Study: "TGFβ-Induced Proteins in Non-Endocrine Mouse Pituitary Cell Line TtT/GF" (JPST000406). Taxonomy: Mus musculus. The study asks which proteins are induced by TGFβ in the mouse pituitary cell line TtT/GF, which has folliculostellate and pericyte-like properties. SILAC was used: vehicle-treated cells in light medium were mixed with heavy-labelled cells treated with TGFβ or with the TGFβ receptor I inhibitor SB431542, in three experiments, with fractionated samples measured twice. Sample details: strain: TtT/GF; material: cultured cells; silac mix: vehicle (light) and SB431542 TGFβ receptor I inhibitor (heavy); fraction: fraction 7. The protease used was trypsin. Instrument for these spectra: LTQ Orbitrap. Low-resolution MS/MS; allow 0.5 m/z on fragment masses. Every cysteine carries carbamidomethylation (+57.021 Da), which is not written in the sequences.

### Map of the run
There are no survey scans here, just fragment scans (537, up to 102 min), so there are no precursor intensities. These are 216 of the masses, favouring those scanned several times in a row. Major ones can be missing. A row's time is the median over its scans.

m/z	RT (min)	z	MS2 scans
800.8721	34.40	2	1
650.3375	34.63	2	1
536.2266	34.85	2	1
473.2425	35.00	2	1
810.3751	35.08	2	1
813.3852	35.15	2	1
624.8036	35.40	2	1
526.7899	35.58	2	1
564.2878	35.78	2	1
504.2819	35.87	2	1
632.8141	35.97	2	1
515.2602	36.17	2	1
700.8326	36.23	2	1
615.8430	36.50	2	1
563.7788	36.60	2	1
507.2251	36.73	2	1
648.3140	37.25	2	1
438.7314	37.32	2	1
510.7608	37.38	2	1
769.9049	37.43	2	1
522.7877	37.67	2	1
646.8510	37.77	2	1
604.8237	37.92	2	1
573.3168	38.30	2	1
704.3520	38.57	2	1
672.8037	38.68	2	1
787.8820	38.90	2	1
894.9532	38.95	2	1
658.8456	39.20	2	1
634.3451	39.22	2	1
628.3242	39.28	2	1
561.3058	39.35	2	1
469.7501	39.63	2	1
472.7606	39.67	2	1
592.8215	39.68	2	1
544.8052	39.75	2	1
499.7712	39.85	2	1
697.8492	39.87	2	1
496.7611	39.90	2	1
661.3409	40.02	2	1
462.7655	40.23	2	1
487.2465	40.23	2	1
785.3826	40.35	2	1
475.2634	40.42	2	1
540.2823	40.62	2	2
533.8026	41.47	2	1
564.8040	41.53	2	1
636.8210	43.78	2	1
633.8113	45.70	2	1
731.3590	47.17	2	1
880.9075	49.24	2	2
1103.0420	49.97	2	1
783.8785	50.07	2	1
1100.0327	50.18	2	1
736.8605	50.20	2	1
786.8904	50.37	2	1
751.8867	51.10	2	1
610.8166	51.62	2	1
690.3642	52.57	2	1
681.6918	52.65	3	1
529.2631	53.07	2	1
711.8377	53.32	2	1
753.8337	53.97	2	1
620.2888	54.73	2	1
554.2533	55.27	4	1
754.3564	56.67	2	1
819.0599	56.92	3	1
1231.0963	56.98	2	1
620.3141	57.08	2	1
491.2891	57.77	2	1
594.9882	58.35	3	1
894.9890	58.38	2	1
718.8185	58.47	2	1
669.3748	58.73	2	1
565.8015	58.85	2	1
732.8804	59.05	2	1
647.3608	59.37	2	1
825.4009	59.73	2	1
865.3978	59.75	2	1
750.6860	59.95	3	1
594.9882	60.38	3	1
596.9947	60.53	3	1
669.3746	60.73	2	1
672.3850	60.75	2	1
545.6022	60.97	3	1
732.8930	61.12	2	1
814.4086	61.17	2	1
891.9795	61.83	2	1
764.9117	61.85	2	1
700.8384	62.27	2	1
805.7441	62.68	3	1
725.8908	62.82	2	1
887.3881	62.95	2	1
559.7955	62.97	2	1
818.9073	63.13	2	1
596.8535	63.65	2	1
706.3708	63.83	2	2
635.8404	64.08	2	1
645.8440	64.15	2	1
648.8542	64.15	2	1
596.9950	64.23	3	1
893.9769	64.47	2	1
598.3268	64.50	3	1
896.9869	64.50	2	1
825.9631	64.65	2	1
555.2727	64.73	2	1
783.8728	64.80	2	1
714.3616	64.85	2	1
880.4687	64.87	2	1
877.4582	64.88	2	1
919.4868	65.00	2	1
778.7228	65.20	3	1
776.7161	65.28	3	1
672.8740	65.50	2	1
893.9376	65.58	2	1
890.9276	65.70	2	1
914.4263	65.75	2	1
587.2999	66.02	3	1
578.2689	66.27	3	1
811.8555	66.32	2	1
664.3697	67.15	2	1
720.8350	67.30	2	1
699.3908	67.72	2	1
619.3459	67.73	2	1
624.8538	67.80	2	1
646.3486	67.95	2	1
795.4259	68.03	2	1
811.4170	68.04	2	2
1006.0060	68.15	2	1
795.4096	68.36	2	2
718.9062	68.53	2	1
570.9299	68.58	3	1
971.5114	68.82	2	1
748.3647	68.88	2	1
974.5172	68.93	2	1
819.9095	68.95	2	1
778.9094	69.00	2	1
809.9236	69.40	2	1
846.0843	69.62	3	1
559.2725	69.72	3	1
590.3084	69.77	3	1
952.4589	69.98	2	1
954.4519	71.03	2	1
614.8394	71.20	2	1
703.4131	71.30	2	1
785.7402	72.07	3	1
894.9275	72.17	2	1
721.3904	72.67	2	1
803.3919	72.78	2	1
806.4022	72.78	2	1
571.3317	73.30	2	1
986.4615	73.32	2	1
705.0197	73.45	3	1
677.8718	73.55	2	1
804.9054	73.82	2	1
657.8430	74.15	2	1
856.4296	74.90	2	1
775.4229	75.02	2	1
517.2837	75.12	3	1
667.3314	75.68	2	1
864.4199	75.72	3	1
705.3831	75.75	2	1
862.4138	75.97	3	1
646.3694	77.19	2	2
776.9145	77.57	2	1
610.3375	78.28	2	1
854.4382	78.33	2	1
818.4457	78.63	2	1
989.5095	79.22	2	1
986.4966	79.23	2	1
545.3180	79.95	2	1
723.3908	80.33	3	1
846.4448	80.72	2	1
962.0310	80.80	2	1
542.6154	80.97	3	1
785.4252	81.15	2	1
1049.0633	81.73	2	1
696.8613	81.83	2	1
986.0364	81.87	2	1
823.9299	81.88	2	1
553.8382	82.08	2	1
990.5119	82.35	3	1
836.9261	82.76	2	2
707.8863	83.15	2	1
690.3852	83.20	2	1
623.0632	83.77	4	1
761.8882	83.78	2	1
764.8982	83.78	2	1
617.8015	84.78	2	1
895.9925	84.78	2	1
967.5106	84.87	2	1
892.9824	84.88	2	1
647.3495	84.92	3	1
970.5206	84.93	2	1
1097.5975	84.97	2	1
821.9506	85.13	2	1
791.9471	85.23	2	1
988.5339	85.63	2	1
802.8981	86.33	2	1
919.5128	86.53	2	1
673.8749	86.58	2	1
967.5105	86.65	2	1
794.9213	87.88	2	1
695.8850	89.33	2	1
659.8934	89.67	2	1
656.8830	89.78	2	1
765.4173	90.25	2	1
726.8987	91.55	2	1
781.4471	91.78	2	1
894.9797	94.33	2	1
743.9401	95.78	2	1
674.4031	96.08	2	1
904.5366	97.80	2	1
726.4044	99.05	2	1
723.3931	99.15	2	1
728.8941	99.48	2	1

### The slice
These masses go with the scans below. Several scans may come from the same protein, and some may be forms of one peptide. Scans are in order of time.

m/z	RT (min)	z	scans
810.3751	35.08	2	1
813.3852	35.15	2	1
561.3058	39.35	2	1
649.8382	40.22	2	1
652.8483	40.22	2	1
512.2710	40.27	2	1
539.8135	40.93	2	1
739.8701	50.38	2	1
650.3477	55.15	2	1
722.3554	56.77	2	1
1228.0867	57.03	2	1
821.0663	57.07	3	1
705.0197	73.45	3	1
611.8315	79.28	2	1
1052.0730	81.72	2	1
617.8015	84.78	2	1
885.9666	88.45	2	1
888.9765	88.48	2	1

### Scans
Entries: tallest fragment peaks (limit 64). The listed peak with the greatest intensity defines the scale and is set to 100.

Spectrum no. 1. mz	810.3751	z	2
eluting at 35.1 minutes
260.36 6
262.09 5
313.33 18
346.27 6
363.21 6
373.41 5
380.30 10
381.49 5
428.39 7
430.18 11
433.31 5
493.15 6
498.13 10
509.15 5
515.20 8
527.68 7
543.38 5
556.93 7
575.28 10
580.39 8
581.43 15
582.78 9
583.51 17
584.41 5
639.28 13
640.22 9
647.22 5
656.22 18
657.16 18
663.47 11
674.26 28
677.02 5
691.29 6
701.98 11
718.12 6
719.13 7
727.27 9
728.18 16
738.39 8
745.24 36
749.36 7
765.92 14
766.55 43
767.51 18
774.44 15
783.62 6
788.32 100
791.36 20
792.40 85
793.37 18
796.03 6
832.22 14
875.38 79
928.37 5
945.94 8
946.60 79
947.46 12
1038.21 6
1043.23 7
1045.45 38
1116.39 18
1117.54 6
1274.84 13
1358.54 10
Peak identities:
* 262.09 = y2
* 575.28 = b6
* 656.22 = b7-H2O
* 674.26 = b7
* 691.29 = y7
* 701.98 = y15^2
* 727.27 = b8-H2O
* 728.18 = b8-NH3
* 745.24 = b8
* 788.32 = y8
* 832.22 = b9
* 875.38 = y9
* 928.37 = y10-H2O
* 946.60 = y10
* 947.46 = y10 13C
* 1045.45 = y11
* 1116.39 = y12
* 1117.54 = y12 13C
* 1358.54 = b15
Best hit: CGQSAAVASPGGSIDSR
Confidence in the match: secure
Protein: Filamin-A (Flna, Q8BTM8)

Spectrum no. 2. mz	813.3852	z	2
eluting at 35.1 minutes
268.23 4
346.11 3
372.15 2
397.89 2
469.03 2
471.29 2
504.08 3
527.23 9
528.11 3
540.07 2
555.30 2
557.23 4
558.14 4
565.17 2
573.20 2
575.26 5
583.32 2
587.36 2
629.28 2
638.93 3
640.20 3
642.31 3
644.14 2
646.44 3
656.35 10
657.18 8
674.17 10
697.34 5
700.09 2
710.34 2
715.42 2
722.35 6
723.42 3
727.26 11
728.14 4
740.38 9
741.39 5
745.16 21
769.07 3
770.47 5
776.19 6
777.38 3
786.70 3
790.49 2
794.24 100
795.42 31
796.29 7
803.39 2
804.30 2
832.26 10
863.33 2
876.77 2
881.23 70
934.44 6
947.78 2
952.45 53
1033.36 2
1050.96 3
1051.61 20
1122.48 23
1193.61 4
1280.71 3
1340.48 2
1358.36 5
Compared with scan 1, the neutral mass is about 6.02 Da heavier. Shared peaks include scan 1's b6, b7, b8, b9 and b15. Moved by the same mass: that scan's y2 to 268.23, y7 to 697.34, y8 to 794.24, y9 to 881.23, y10 to 952.45.
Peak identities:
* 268.23 = y2
* 346.11 = b3
* 397.89 = y8^2
* 504.08 = b5
* 557.23 = b6-H2O
* 558.14 = b6-NH3
* 575.26 = b6
* 640.20 = y6
* 656.35 = b7-H2O
* 674.17 = b7
* 697.34 = y7
* 727.26 = b8-H2O
* 745.16 = b8
* 776.19 = y8-H2O
* 794.24 = y8
* 795.42 = y8 13C
* 832.26 = b9
* 863.33 = y9-H2O
* 881.23 = y9
* 934.44 = y10-H2O
* 952.45 = y10
* 1033.36 = y11-H2O
* 1051.61 = y11
* 1122.48 = y12
* 1193.61 = y13
* 1280.71 = y14
* 1340.48 = b15-H2O
* 1358.36 = b15
Best hit: CGQSAAVASPGGSIDSR[Label:13C(6)]
Confidence in the match: secure
Protein: Filamin-A (Flna, Q8BTM8)

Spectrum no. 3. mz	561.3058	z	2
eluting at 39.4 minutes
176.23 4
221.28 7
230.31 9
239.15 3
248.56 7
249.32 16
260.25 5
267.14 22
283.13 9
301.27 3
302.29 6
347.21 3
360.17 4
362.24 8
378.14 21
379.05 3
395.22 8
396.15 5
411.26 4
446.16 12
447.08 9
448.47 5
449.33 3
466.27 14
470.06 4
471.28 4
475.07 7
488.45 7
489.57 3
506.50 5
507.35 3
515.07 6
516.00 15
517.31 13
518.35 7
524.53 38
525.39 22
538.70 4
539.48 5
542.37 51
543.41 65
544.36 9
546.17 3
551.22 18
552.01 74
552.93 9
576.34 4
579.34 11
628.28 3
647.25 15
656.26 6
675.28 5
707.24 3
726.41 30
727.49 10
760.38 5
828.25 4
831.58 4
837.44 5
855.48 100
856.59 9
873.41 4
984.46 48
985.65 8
Peak identities:
* 239.15 = a2
* 267.14 = b2
* 378.14 = b3-H2O
* 395.22 = y3
* 396.15 = b3
* 466.27 = y4
* 552.01 = parent-H2O^2
* 579.34 = y5
* 628.28 = a5
* 656.26 = b5
* 726.41 = y6
* 727.49 = y6 13C
* 828.25 = b7
* 837.44 = y7-H2O
* 855.48 = y7
* 856.59 = y7 13C
* 984.46 = y8
* 985.65 = y8 13C
Best hit: HEEFIATIR[Label:13C(6)]
Confidence in the match: secure
Protein: Zinc finger C2HC domain-containing protein 1A (Zc2hc1a, Q8BJH1)

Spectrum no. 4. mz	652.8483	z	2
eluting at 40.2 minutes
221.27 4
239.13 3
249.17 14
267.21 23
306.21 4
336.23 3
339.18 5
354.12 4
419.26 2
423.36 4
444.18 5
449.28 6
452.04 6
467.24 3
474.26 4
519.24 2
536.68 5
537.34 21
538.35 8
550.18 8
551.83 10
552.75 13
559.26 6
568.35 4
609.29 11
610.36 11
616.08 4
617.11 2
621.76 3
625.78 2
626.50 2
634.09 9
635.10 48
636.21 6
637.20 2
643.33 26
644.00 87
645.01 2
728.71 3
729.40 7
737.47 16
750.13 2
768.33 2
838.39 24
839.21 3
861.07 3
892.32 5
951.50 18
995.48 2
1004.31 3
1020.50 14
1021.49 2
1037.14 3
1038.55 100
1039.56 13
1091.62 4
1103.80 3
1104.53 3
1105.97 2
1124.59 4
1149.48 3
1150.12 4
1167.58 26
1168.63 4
Peak identities:
* 239.13 = a2
* 249.17 = b2-H2O
* 267.21 = b2
* 336.23 = b3-H2O
* 354.12 = b3
* 423.36 = y3
* 449.28 = b4-H2O
* 467.24 = b4
* 519.24 = y4-H2O
* 537.34 = y4
* 538.35 = y4 13C
* 550.18 = b5-H2O
* 568.35 = b5
* 644.00 = parent-H2O^2
* 737.47 = y6
* 768.33 = b7
* 838.39 = y7
* 839.21 = y7 13C
* 951.50 = y8
* 995.48 = b9
* 1020.50 = y9-H2O
* 1038.55 = y9
* 1039.56 = y9 13C
* 1124.59 = b10
* 1167.58 = y10
* 1168.63 = y10 13C
Best hit: HESLTSLNLER[Label:13C(6)]
Confidence in the match: secure
Protein: Protein FAM162A (Fam162a, Q9D6U8)

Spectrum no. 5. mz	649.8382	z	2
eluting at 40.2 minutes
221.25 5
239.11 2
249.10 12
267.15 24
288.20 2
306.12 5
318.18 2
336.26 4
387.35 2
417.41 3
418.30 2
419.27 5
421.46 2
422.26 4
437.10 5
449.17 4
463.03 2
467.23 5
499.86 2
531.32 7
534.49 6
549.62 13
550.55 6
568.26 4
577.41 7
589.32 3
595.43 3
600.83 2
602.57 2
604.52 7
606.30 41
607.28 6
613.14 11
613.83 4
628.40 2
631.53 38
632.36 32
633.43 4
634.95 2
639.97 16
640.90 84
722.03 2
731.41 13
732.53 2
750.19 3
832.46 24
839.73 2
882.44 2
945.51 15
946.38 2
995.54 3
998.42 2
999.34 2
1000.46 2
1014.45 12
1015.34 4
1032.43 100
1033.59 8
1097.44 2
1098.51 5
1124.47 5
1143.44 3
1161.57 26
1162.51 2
Relative to scan 4, the neutral mass is about 6.02 Da lighter. Shared peaks include scan 4's b2, b4, b5, b9 and b10. Shifted by that mass: that scan's y4 to 531.32, y6 to 731.41, y7 to 832.46, y8 to 945.51, y9 to 1032.43.
Peak identities:
* 239.11 = a2
* 249.10 = b2-H2O
* 267.15 = b2
* 336.26 = b3-H2O
* 449.17 = b4-H2O
* 467.23 = b4
* 531.32 = y4
* 568.26 = b5
* 640.90 = parent-H2O^2
* 731.41 = y6
* 732.53 = y6 13C
* 832.46 = y7
* 882.44 = b8
* 945.51 = y8
* 946.38 = y8 13C
* 995.54 = b9
* 1032.43 = y9
* 1033.59 = y9 13C
* 1124.47 = b10
* 1161.57 = y10
* 1162.51 = y10 13C
Best hit: HESLTSLNLER
Confidence in the match: secure
Protein: Protein FAM162A (Fam162a, Q9D6U8)

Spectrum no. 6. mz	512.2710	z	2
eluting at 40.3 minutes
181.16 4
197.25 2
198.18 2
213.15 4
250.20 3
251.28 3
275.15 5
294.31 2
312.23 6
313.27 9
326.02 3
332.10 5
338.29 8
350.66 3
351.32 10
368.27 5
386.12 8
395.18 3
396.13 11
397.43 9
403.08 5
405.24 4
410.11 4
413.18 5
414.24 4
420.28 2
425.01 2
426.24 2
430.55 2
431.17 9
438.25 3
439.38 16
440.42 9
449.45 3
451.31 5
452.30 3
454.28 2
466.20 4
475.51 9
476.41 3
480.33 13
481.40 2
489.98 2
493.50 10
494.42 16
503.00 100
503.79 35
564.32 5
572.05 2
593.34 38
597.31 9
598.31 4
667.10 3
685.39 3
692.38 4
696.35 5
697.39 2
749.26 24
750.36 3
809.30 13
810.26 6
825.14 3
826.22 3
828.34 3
Peak identities:
* 181.16 = y1
* 275.15 = b2
* 294.31 = y2
* 332.10 = b3
* 351.32 = y3
* 413.18 = b4-H2O
* 431.17 = b4
* 480.33 = y4
* 481.40 = y4 13C
* 503.00 = parent-H2O^2
* 593.34 = y5
* 692.38 = y6
* 749.26 = y7
* 750.36 = y7 13C
Best hit: CNGVLEGIR[Label:13C(6)]
Confidence in the match: secure
Protein: Myosin-9 (Myh9, Q8VDD5) (or a close relative)

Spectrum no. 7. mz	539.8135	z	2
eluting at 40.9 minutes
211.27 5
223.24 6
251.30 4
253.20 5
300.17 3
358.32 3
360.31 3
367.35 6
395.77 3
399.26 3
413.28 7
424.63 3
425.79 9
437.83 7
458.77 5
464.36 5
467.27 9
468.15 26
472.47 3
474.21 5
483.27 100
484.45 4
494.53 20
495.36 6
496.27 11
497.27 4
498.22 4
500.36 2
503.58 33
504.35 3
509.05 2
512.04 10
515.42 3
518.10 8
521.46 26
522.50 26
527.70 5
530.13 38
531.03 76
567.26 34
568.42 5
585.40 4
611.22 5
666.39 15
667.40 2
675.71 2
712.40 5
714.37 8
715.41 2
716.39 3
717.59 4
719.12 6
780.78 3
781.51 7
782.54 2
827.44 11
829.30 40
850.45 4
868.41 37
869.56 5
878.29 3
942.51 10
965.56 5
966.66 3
Peak identities:
* 211.27 = b2
* 367.35 = y3
* 413.28 = b4
* 425.79 = y8-H2O^2
* 468.15 = y4
* 483.27 = y9^2
* 512.04 = b5
* 531.03 = parent-H2O^2
* 567.26 = y5
* 568.42 = y5 13C
* 611.22 = b6
* 666.39 = y6
* 667.40 = y6 13C
* 712.40 = b7
* 850.45 = y8-H2O
* 868.41 = y8
* 869.56 = y8 13C
* 965.56 = y9
* 966.66 = y9 13C
Best hit: LPSDVVTSVR[Label:13C(6)]
Confidence in the match: secure
Protein: Ornithine aminotransferase, mitochondrial (Oat, P29758)

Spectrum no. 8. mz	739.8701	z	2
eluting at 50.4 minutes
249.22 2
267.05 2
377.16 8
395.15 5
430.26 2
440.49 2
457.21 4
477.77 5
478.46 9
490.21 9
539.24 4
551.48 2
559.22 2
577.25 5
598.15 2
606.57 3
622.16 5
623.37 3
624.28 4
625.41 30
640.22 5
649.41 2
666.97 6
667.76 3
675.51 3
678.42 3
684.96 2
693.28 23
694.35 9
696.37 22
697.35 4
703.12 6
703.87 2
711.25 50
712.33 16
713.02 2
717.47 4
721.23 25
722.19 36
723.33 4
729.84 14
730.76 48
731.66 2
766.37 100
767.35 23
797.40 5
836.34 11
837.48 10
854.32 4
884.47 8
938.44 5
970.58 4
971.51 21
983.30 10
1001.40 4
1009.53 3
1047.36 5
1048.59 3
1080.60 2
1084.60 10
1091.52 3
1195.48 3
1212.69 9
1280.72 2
Peak identities:
* 249.22 = b2-H2O
* 267.05 = b2
* 377.16 = b3-H2O
* 395.15 = b3
* 478.46 = y4
* 490.21 = b4-H2O
* 577.25 = b5-H2O
* 625.41 = y5
* 675.51 = y12^2
* 721.23 = b7-H2O
* 730.76 = parent-H2O^2
* 797.40 = y7
* 836.34 = b8-H2O
* 854.32 = b8
* 884.47 = y8
* 971.51 = y9
* 983.30 = b9-H2O
* 1001.40 = b9
* 1080.60 = b10-H2O
* 1084.60 = y10
* 1212.69 = y11
* 1280.72 = b12-H2O
Best hit: EHQISSGDFPSLR[Label:13C(6)]
Confidence in the match: secure
Protein: EH domain-containing protein 1 (Ehd1, Q9WVK4)

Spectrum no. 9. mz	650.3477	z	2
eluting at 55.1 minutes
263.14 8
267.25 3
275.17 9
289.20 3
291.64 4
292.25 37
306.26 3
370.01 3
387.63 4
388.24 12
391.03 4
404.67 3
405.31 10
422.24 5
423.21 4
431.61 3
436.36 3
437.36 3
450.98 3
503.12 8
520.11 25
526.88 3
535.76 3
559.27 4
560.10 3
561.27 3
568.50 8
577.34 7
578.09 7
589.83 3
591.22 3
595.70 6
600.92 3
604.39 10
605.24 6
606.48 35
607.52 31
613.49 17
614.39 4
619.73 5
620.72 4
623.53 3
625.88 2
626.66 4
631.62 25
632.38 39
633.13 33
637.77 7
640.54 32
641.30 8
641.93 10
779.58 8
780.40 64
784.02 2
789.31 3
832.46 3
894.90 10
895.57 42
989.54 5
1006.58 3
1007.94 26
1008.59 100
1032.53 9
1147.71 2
Peak identities:
* 275.17 = b2-NH3
* 292.25 = b2
* 388.24 = b3-NH3
* 405.31 = b3
* 503.12 = b4-NH3
* 520.11 = b4
* 780.40 = y8
* 789.31 = b7
* 895.57 = y9
* 989.54 = b9
* 1008.59 = y10
* 1147.71 = b11
Best hit: YQLDPTASISAK[Label:13C(6)]
Confidence in the match: secure
Protein: Non-selective voltage-gated ion channel VDAC2 (Vdac2, Q60930)

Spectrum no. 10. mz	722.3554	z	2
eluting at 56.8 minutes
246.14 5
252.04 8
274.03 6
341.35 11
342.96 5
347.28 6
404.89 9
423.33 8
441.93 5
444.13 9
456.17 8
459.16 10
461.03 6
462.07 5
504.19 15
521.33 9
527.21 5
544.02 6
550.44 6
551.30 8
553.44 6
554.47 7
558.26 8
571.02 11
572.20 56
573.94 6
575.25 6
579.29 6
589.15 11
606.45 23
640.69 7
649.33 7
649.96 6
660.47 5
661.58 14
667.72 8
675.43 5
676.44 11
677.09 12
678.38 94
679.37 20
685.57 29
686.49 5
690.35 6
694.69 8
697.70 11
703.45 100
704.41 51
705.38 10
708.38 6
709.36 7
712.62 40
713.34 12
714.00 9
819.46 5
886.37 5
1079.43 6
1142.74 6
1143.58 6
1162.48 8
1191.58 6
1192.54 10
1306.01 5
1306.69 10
Peak identities:
* 252.04 = b2
* 347.28 = b3-H2O
* 558.26 = y4
* 606.45 = b5-H2O
* 713.34 = parent-H2O^2
* 886.37 = b7
* 1079.43 = y8
* 1162.48 = b9
* 1192.54 = y9
* 1306.69 = y10
Best hit: HNLCVVYFEEK[Label:13C(6)]
Confidence in the match: secure
Protein: Protein O-mannosyl-transferase TMTC3 (Tmtc3, Q8BRH0)

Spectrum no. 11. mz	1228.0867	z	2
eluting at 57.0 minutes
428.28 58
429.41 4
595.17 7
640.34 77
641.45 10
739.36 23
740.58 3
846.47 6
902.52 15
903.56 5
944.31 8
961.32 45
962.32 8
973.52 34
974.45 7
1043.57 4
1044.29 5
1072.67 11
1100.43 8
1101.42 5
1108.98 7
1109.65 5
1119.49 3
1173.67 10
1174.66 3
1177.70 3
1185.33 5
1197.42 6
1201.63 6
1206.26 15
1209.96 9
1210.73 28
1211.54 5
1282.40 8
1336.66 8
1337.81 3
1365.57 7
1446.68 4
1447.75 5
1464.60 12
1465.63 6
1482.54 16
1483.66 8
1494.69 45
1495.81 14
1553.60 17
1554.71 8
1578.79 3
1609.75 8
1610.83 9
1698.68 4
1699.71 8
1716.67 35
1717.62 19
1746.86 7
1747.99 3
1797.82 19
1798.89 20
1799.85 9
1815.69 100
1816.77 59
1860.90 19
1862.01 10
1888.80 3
Peak identities:
* 428.28 = y4
* 429.41 = y4 13C
* 595.17 = b5
* 640.34 = y6
* 641.45 = y6 13C
* 739.36 = y7
* 846.47 = b7
* 902.52 = y8
* 903.56 = y8 13C
* 944.31 = b8-NH3
* 961.32 = b8
* 962.32 = b8 13C
* 973.52 = y9
* 974.45 = y9 13C
* 1043.57 = y19-H2O^2
* 1072.67 = y10
* 1108.98 = y20^2
* 1119.49 = b10
* 1173.67 = y11
* 1174.66 = y11 13C
* 1177.70 = y21^2
* 1282.40 = b11
* 1336.66 = y12
* 1337.81 = y12 13C
* 1365.57 = b12-H2O
* 1464.60 = b13-H2O
* 1482.54 = b13
* 1483.66 = b13 13C
* 1494.69 = y14
* 1495.81 = y14 13C
* 1553.60 = b14
* 1554.71 = b14 13C
* 1609.75 = y15
* 1610.83 = y15 13C
* 1698.68 = b15-H2O
* 1699.71 = b15-NH3
* 1716.67 = b15
* 1717.62 = b15 13C
* 1746.86 = y16
* 1747.99 = y16 13C
* 1797.82 = b16-H2O
* 1798.89 = b16-H2O 13C
* 1815.69 = b16
* 1816.77 = b16 13C
* 1860.90 = y17
* 1862.01 = y17 13C
Best hit: THIQDNHDGTYTVAYVPDVPGR
Confidence in the match: secure
Protein: Filamin-A (Flna, Q8BTM8)

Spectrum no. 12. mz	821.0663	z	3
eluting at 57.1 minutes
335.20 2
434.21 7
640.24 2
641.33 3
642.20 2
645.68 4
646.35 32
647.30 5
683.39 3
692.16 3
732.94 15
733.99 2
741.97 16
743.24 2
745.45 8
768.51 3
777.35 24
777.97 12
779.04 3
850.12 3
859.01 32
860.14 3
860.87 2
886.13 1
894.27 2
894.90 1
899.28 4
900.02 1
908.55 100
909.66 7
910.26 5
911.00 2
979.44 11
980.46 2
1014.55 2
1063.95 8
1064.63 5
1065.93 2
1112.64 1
Compared with scan 11, the neutral mass is about 6.02 Da heavier. Moved by the same mass: scan 11's y4 to 434.21, y6 to 646.35, y7 to 745.45, y9 to 979.44.
Peak identities:
* 434.21 = y4
* 646.35 = y6
* 647.30 = y6 13C
* 683.39 = b12-H2O^2
* 732.94 = b13-H2O^2
* 745.45 = y7
* 768.51 = b14-H2O^2
* 777.35 = b14^2
* 859.01 = b15^2
* 908.55 = y8 or b16^2
* 979.44 = y9
* 980.46 = y9 13C
* 1063.95 = b19^2
Best hit: THIQDNHDGTYTVAYVPDVPGR[Label:13C(6)]
Confidence in the match: probable
Protein: Filamin-A (Flna, Q8BTM8)

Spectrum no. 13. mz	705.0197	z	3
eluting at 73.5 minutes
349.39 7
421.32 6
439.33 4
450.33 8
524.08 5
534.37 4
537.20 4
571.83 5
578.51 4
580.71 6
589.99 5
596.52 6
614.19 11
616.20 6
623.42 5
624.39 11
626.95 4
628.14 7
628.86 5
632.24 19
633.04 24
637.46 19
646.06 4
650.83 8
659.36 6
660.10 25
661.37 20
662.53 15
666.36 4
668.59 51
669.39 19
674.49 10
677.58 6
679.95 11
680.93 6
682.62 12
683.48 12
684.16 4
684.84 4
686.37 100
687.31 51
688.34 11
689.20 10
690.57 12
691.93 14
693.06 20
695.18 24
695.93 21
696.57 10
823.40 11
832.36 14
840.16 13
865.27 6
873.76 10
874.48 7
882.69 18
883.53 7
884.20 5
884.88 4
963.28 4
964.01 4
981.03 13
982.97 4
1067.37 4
Peak identities:
* 349.39 = y3
* 450.33 = y4
* 534.37 = y9^2
* 537.20 = b6
* 580.71 = b11^2
* 637.46 = b12^2
* 666.36 = b7-H2O
* 679.95 = y11^2
* 684.16 = b7
* 695.18 = b13^2
* 823.40 = y7-NH3 or b15-H2O^2
* 832.36 = b15^2
* 964.01 = y17^2
* 981.03 = b18^2
Best hit: EGAAHAFAQYNLDQFTPVK[Label:13C(6)]
Confidence in the match: secure
Protein: F-actin-capping protein subunit alpha-2 (Capza2, P47754)

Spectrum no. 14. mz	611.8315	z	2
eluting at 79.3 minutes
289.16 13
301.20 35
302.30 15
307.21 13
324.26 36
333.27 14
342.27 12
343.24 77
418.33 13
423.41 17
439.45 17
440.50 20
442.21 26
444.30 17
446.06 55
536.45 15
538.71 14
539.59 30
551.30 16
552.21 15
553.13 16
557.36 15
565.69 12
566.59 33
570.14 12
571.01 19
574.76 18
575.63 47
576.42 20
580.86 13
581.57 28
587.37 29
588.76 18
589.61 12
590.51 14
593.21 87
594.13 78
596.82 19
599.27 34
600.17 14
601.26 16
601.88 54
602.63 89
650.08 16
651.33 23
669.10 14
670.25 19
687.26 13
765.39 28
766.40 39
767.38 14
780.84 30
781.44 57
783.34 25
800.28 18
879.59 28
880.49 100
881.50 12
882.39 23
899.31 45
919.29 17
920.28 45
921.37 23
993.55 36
Peak identities:
* 307.21 = y3-NH3
* 324.26 = y3
* 343.24 = b3
* 442.21 = b4
* 536.45 = y5
* 602.63 = parent-H2O^2
* 670.25 = b6-NH3
* 687.26 = b6
* 781.44 = y7
* 783.34 = b7-NH3
* 880.49 = y8
* 881.50 = y8 13C
* 882.39 = b8-NH3
* 899.31 = b8
* 993.55 = y9
Best hit: NDIVNMLVGNK[Label:13C(6)]
Confidence in the match: secure
Protein: Ras-related protein Rab-18 (Rab18, P35293)

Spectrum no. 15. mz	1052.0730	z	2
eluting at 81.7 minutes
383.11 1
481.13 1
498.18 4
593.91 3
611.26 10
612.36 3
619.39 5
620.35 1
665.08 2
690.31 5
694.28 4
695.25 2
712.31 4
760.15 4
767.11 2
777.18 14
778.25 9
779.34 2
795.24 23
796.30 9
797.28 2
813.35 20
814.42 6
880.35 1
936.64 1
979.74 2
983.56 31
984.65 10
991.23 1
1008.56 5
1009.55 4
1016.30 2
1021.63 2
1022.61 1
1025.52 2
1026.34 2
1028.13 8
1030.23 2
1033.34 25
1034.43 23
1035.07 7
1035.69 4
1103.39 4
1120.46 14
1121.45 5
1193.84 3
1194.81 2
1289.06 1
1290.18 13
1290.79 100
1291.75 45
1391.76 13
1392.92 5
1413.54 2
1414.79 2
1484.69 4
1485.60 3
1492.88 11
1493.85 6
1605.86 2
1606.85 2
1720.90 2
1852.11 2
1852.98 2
Peak identities:
* 383.11 = b3
* 481.13 = b4-NH3
* 498.18 = b4
* 611.26 = b5
* 612.36 = b5 13C
* 619.39 = y5
* 620.35 = y5 13C
* 690.31 = y6
* 694.28 = b6-H2O
* 712.31 = b6
* 795.24 = b7-H2O
* 813.35 = b7
* 814.42 = b7 13C
* 983.56 = y9
* 984.65 = y9 13C
* 1103.39 = b10-NH3
* 1120.46 = b10
* 1121.45 = b10 13C
* 1193.84 = y11
* 1194.81 = y11 13C
* 1290.79 = y12
* 1291.75 = y12 13C
* 1391.76 = y13
* 1392.92 = y13 13C
* 1484.69 = b14
* 1485.60 = b14 13C
* 1492.88 = y14
* 1493.85 = y14 13C
* 1605.86 = y15
* 1606.85 = y15 13C
* 1852.11 = y17
* 1852.98 = y17 13C
Best hit: NHMDITTPPLPPVAPEVLR[Label:13C(6)]
Confidence in the match: secure
Protein: Constitutive coactivator of PPAR-gamma-like protein 1 (FAM120A, Q6A0A9)

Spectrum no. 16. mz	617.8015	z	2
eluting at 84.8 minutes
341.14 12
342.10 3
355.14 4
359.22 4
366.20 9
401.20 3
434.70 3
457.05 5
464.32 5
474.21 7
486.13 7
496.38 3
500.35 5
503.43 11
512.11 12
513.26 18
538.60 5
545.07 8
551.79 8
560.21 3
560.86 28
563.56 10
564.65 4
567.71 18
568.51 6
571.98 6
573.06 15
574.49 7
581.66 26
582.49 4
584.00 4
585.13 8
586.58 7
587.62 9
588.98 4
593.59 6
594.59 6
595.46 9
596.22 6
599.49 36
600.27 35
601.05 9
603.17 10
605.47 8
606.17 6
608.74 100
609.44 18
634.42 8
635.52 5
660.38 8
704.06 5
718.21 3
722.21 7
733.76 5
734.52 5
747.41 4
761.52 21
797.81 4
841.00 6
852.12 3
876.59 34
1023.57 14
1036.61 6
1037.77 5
Peak identities:
* 341.14 = b3-H2O
* 359.22 = b3
* 366.20 = y3
* 474.21 = b4
* 496.38 = y4-NH3
* 503.43 = y8-H2O^2
* 513.26 = y4
* 560.86 = y9^2
* 608.74 = parent-H2O^2
* 660.38 = y5
* 722.21 = b6
* 761.52 = y6
* 876.59 = y7
* 1023.57 = y8
* 1036.61 = b9-H2O
Best hit: NPFDTFFGQR[Label:13C(6)]
Confidence in the match: secure
Protein: DnaJ homolog subfamily B member 1 (Dnajb1, Q9QYJ3)

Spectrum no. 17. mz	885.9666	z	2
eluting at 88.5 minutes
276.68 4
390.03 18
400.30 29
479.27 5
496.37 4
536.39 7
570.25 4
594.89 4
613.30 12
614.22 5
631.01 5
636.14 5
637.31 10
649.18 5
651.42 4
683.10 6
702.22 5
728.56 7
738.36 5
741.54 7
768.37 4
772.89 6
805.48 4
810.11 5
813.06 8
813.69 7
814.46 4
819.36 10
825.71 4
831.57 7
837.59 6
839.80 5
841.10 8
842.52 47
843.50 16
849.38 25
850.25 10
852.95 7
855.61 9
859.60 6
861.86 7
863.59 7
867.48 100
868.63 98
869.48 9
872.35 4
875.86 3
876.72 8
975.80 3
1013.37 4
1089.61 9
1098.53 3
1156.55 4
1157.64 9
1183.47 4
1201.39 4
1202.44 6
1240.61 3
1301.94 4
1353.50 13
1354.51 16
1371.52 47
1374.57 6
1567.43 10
Peak identities:
* 400.30 = y4
* 496.37 = y5-NH3
* 570.25 = y6
* 772.89 = y16^2
* 872.35 = y9
* 1013.37 = b10
* 1089.61 = y11
* 1183.47 = b12-H2O
* 1201.39 = b12
* 1202.44 = y12
* 1240.61 = b13-H2O
* 1353.50 = b14-H2O
* 1354.51 = b14-NH3
* 1371.52 = b14
* 1374.57 = y14
Best hit: ILGLGDLGCNGMGIPVGK
Confidence in the match: secure
Protein: NADP-dependent malic enzyme (Me1, P06801)

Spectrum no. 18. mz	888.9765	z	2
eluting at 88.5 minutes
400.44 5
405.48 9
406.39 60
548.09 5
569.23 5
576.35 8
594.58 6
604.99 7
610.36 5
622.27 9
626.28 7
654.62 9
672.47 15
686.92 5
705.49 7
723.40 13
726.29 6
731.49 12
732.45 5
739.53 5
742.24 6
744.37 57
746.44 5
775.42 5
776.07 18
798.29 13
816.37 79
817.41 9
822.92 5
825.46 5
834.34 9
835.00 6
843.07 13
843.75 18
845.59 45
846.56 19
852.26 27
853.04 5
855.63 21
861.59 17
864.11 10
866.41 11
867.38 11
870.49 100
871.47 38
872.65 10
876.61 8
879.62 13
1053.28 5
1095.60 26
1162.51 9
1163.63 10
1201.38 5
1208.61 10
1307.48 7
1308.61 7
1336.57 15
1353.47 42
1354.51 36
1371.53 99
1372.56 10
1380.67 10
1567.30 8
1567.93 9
Compared with scan 17, the neutral mass is about 6.02 Da heavier. Recurring here: scan 17's b14. Moved by the same mass: scan 17's y4 to 406.39, y6 to 576.35, y11 to 1095.60, y12 to 1208.61, y14 to 1380.67.
Peak identities:
* 406.39 = y4
* 569.23 = b6
* 576.35 = y6
* 604.99 = y12^2
* 654.62 = a7
* 739.53 = b8
* 746.44 = y8-H2O
* 776.07 = y16^2
* 861.59 = y9-NH3
* 1095.60 = y11
* 1208.61 = y12
* 1371.53 = b14
* 1372.56 = b14 13C
* 1380.67 = y14
* 1567.93 = b16
Best hit: ILGLGDLGCNGMGIPVGK[Label:13C(6)]
Confidence in the match: favoured
Protein: NADP-dependent malic enzyme (Me1, P06801), if the peptide is right

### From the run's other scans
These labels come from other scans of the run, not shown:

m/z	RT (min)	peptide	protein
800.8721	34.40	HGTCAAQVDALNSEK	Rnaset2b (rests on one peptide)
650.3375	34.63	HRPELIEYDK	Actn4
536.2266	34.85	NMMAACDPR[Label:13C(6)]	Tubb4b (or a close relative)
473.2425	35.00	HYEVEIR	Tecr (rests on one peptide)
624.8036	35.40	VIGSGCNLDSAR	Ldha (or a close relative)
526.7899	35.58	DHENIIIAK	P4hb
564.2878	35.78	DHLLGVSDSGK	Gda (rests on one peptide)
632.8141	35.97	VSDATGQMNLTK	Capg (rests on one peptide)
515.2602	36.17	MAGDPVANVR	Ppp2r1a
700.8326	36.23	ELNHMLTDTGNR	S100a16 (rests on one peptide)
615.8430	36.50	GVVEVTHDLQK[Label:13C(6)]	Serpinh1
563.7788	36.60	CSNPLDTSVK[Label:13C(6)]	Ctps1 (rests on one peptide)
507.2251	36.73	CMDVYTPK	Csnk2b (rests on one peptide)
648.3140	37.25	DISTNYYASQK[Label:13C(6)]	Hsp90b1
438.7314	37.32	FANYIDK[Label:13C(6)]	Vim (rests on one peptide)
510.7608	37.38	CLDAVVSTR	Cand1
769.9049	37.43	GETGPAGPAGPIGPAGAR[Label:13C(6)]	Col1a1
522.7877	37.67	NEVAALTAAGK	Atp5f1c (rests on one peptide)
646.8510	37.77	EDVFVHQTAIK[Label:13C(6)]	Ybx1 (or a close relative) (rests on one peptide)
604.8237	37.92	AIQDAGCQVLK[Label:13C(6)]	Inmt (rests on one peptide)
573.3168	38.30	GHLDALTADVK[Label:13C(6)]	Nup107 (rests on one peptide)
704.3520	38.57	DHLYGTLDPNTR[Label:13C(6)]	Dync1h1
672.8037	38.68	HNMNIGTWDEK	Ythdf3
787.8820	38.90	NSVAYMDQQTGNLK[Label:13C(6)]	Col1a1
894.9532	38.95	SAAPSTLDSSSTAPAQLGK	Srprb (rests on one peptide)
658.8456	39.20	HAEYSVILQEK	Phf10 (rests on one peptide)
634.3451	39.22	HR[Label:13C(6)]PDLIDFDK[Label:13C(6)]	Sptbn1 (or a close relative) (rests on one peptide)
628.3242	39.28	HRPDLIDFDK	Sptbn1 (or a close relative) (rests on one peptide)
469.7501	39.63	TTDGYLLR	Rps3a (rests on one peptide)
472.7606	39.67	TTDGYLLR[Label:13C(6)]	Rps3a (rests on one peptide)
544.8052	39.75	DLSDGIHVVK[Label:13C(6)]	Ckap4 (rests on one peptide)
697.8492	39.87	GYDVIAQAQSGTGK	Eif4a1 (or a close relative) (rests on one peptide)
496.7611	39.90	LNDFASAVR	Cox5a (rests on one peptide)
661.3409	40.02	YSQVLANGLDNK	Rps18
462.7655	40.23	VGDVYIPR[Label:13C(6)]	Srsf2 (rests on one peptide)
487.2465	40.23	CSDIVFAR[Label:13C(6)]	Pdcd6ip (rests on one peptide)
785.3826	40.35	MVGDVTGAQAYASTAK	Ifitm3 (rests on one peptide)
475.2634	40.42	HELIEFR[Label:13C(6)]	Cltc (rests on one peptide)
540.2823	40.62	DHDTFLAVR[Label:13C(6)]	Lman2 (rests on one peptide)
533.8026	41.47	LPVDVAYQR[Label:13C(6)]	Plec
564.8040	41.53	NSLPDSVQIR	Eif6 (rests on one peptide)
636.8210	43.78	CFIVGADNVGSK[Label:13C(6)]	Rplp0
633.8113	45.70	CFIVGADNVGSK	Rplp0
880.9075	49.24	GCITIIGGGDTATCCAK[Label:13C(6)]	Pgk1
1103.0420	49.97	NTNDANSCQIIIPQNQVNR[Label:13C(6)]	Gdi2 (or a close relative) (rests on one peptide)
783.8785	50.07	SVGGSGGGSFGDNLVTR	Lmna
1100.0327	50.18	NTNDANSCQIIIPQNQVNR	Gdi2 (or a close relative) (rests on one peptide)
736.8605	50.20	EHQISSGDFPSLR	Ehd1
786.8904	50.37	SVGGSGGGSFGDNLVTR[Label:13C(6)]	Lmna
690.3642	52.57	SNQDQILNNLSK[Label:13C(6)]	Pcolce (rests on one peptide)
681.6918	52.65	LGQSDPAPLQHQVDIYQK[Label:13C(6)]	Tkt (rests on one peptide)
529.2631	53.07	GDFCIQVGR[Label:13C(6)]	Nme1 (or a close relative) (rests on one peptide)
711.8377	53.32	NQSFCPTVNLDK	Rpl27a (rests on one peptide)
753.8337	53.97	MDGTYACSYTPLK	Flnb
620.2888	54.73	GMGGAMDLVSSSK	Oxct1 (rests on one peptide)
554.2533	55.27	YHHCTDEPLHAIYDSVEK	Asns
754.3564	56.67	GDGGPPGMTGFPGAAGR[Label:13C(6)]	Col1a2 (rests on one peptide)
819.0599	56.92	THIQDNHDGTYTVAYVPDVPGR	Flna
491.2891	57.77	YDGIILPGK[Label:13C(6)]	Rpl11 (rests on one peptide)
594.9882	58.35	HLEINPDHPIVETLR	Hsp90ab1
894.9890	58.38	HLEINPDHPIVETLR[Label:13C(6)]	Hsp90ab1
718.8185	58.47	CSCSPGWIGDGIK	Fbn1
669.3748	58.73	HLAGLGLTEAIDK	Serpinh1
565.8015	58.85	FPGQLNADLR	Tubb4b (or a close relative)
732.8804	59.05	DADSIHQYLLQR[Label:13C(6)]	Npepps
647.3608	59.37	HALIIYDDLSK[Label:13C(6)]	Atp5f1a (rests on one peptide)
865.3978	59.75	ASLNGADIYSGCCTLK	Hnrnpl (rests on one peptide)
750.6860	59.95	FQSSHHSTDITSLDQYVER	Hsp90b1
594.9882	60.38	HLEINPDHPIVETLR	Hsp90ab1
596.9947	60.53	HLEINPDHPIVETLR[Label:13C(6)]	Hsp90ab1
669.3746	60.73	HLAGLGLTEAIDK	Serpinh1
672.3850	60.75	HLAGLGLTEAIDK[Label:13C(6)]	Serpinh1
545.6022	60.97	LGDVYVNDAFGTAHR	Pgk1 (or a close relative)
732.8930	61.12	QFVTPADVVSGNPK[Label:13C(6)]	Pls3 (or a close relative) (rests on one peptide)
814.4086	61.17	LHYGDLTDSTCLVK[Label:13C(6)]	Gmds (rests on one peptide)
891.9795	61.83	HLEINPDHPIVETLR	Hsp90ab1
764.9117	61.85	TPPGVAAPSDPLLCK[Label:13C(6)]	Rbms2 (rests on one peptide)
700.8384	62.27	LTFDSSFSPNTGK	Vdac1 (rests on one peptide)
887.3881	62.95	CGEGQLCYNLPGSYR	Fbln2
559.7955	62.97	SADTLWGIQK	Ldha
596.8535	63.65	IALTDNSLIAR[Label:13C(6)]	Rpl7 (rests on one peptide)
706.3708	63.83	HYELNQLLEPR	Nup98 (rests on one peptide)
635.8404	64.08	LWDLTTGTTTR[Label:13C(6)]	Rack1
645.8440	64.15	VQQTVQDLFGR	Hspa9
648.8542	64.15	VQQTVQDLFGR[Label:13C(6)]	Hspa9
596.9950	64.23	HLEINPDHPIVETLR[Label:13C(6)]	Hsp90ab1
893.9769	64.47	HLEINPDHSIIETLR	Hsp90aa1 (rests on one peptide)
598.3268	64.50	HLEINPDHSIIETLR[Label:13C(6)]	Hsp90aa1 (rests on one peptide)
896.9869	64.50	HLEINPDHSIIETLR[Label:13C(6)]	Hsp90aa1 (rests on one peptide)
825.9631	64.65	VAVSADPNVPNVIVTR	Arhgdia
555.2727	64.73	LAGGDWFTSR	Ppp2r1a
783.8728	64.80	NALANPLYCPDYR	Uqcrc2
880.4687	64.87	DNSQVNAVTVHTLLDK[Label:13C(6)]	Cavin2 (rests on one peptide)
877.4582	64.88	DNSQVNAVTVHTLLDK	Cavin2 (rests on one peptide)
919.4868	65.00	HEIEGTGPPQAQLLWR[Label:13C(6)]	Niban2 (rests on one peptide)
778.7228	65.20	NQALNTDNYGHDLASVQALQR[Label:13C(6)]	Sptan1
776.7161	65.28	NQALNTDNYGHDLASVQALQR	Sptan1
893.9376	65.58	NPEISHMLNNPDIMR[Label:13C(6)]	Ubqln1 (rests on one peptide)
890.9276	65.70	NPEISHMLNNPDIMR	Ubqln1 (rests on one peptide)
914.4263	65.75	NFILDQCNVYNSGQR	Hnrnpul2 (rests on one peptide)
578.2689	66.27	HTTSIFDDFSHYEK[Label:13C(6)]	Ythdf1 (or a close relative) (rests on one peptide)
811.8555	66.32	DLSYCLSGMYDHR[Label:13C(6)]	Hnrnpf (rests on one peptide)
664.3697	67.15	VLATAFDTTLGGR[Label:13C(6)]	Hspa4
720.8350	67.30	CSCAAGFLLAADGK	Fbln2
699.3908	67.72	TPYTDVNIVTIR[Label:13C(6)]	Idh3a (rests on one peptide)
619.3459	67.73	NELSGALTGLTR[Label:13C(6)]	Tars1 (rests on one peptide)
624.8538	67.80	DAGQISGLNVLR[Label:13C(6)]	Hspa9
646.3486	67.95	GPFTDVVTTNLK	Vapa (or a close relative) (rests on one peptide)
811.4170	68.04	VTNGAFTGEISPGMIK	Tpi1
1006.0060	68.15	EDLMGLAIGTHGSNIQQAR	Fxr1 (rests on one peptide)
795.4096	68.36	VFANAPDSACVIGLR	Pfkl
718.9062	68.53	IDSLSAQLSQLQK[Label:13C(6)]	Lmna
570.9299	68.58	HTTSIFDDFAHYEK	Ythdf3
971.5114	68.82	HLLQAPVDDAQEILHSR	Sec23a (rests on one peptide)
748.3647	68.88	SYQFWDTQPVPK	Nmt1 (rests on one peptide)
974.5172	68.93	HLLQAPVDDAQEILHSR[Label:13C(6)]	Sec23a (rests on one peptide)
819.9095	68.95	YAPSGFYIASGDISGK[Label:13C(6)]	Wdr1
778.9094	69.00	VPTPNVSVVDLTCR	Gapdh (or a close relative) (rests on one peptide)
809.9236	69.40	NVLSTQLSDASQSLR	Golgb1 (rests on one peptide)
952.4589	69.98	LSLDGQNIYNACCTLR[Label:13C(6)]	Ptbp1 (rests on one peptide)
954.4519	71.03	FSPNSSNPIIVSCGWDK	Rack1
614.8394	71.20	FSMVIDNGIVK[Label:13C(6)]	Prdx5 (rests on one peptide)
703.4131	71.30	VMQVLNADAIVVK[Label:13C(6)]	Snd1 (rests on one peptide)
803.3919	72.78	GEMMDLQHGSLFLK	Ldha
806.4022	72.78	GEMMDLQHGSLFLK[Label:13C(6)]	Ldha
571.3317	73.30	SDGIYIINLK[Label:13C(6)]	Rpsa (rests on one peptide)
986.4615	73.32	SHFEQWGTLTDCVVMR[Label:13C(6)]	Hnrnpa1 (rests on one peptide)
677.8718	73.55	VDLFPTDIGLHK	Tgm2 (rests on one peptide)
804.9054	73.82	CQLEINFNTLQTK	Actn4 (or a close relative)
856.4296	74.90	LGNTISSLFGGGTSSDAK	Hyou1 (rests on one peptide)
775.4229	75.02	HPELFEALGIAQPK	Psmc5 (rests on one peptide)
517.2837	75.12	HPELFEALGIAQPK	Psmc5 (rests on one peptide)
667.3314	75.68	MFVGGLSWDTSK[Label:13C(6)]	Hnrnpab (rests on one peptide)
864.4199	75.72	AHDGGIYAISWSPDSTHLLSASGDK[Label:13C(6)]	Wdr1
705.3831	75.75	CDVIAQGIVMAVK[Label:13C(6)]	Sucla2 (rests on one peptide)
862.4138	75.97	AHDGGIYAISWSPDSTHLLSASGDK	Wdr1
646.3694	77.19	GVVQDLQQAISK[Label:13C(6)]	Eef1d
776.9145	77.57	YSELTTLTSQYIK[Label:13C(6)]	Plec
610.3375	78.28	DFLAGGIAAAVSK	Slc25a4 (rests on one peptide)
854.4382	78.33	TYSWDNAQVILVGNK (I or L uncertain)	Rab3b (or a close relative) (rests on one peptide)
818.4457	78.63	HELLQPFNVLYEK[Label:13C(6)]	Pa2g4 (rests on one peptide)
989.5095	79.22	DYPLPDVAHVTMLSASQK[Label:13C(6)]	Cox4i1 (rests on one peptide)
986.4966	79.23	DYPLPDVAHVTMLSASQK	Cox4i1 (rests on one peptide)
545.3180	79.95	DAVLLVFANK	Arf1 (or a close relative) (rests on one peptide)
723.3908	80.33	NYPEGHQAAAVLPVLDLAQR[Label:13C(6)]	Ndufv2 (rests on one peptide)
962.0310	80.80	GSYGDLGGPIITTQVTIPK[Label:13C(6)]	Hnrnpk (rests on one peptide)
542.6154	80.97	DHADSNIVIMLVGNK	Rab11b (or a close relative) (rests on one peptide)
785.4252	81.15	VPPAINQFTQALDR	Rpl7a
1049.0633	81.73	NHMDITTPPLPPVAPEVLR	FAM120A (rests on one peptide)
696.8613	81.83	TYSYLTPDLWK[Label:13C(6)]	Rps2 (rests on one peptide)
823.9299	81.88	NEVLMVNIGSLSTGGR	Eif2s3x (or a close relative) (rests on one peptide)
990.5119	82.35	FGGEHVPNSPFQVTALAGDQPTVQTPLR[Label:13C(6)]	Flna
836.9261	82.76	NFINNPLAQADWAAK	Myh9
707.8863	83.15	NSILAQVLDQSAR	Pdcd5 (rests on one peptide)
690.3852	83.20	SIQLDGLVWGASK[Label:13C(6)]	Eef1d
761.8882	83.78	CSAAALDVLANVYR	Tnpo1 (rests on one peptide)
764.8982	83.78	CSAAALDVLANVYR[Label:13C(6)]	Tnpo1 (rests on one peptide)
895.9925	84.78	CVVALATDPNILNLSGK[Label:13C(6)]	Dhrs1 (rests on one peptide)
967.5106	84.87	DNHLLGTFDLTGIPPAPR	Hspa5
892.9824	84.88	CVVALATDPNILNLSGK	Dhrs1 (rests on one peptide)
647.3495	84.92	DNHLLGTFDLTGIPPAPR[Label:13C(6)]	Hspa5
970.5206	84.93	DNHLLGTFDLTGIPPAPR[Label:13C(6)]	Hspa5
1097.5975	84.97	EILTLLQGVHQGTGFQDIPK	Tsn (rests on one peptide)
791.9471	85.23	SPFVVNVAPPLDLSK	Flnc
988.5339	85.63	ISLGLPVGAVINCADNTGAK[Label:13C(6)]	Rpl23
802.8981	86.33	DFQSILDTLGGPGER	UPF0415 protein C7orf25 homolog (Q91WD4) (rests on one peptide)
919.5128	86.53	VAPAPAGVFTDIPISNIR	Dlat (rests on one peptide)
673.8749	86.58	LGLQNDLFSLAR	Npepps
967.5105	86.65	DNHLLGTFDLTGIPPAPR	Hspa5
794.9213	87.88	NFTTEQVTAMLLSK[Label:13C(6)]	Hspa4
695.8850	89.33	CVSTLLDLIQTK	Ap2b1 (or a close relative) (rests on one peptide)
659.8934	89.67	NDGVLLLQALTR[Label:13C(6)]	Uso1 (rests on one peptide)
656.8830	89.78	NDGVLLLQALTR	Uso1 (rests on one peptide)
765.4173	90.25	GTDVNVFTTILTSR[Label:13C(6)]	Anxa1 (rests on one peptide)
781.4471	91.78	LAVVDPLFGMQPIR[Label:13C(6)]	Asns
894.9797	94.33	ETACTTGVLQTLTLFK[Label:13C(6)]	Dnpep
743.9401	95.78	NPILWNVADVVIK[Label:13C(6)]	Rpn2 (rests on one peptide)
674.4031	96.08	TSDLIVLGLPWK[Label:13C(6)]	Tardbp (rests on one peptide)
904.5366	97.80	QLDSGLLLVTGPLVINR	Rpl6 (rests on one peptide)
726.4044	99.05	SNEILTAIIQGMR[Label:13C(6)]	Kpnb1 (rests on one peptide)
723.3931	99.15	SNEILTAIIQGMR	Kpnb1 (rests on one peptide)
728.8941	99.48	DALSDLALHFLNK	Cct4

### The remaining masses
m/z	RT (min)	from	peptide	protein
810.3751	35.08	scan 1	CGQSAAVASPGGSIDSR	Flna
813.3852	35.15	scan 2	CGQSAAVASPGGSIDSR[Label:13C(6)]	Flna
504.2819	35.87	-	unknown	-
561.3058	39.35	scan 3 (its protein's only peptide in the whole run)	HEEFIATIR[Label:13C(6)]	Zc2hc1a (rests on one peptide)
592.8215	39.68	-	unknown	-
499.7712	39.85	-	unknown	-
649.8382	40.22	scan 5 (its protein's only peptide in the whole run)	HESLTSLNLER	Fam162a (rests on one peptide)
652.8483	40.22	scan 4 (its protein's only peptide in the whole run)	HESLTSLNLER[Label:13C(6)]	Fam162a (rests on one peptide)
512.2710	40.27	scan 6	CNGVLEGIR[Label:13C(6)]	Myh9 (or a close relative)
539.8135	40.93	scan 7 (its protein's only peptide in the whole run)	LPSDVVTSVR[Label:13C(6)]	Oat (rests on one peptide)
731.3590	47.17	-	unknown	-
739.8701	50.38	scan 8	EHQISSGDFPSLR[Label:13C(6)]	Ehd1
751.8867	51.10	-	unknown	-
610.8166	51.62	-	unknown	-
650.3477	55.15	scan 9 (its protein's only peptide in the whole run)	YQLDPTASISAK[Label:13C(6)]	Vdac2 (rests on one peptide)
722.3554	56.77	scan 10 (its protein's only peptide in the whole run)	HNLCVVYFEEK[Label:13C(6)]	Tmtc3 (rests on one peptide)
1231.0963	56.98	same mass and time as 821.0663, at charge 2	THIQDNHDGTYTVAYVPDVPGR[Label:13C(6)]	Flna
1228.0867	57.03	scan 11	THIQDNHDGTYTVAYVPDVPGR	Flna
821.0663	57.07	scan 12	THIQDNHDGTYTVAYVPDVPGR[Label:13C(6)]	Flna
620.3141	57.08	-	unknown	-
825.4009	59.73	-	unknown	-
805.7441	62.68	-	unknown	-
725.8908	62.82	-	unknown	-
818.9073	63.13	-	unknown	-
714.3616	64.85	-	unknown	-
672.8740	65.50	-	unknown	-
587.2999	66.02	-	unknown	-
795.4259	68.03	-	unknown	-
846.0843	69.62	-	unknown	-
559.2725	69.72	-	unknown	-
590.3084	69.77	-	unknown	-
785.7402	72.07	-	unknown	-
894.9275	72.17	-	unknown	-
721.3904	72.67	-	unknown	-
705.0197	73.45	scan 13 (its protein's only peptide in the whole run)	EGAAHAFAQYNLDQFTPVK[Label:13C(6)]	Capza2 (rests on one peptide)
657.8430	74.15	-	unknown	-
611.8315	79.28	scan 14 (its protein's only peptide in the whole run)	NDIVNMLVGNK[Label:13C(6)]	Rab18 (rests on one peptide)
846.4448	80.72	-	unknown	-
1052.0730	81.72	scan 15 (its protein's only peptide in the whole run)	NHMDITTPPLPPVAPEVLR[Label:13C(6)]	FAM120A (rests on one peptide)
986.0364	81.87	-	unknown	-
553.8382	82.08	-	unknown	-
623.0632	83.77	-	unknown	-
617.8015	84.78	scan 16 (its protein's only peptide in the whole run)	NPFDTFFGQR[Label:13C(6)]	Dnajb1 (rests on one peptide)
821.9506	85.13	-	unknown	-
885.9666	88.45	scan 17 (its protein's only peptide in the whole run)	ILGLGDLGCNGMGIPVGK	Me1 (rests on one peptide)
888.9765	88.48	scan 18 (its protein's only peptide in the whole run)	ILGLGDLGCNGMGIPVGK[Label:13C(6)] (uncertain)	Me1, if the peptide is right (rests on one peptide)
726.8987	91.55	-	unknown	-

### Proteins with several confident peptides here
- Scans 1, 2, 11 and 12: 2 peptides of Filamin-A (Flna, Q8BTM8). These scans cover residues 8-24 and 1594-1615 of its 2647 residues.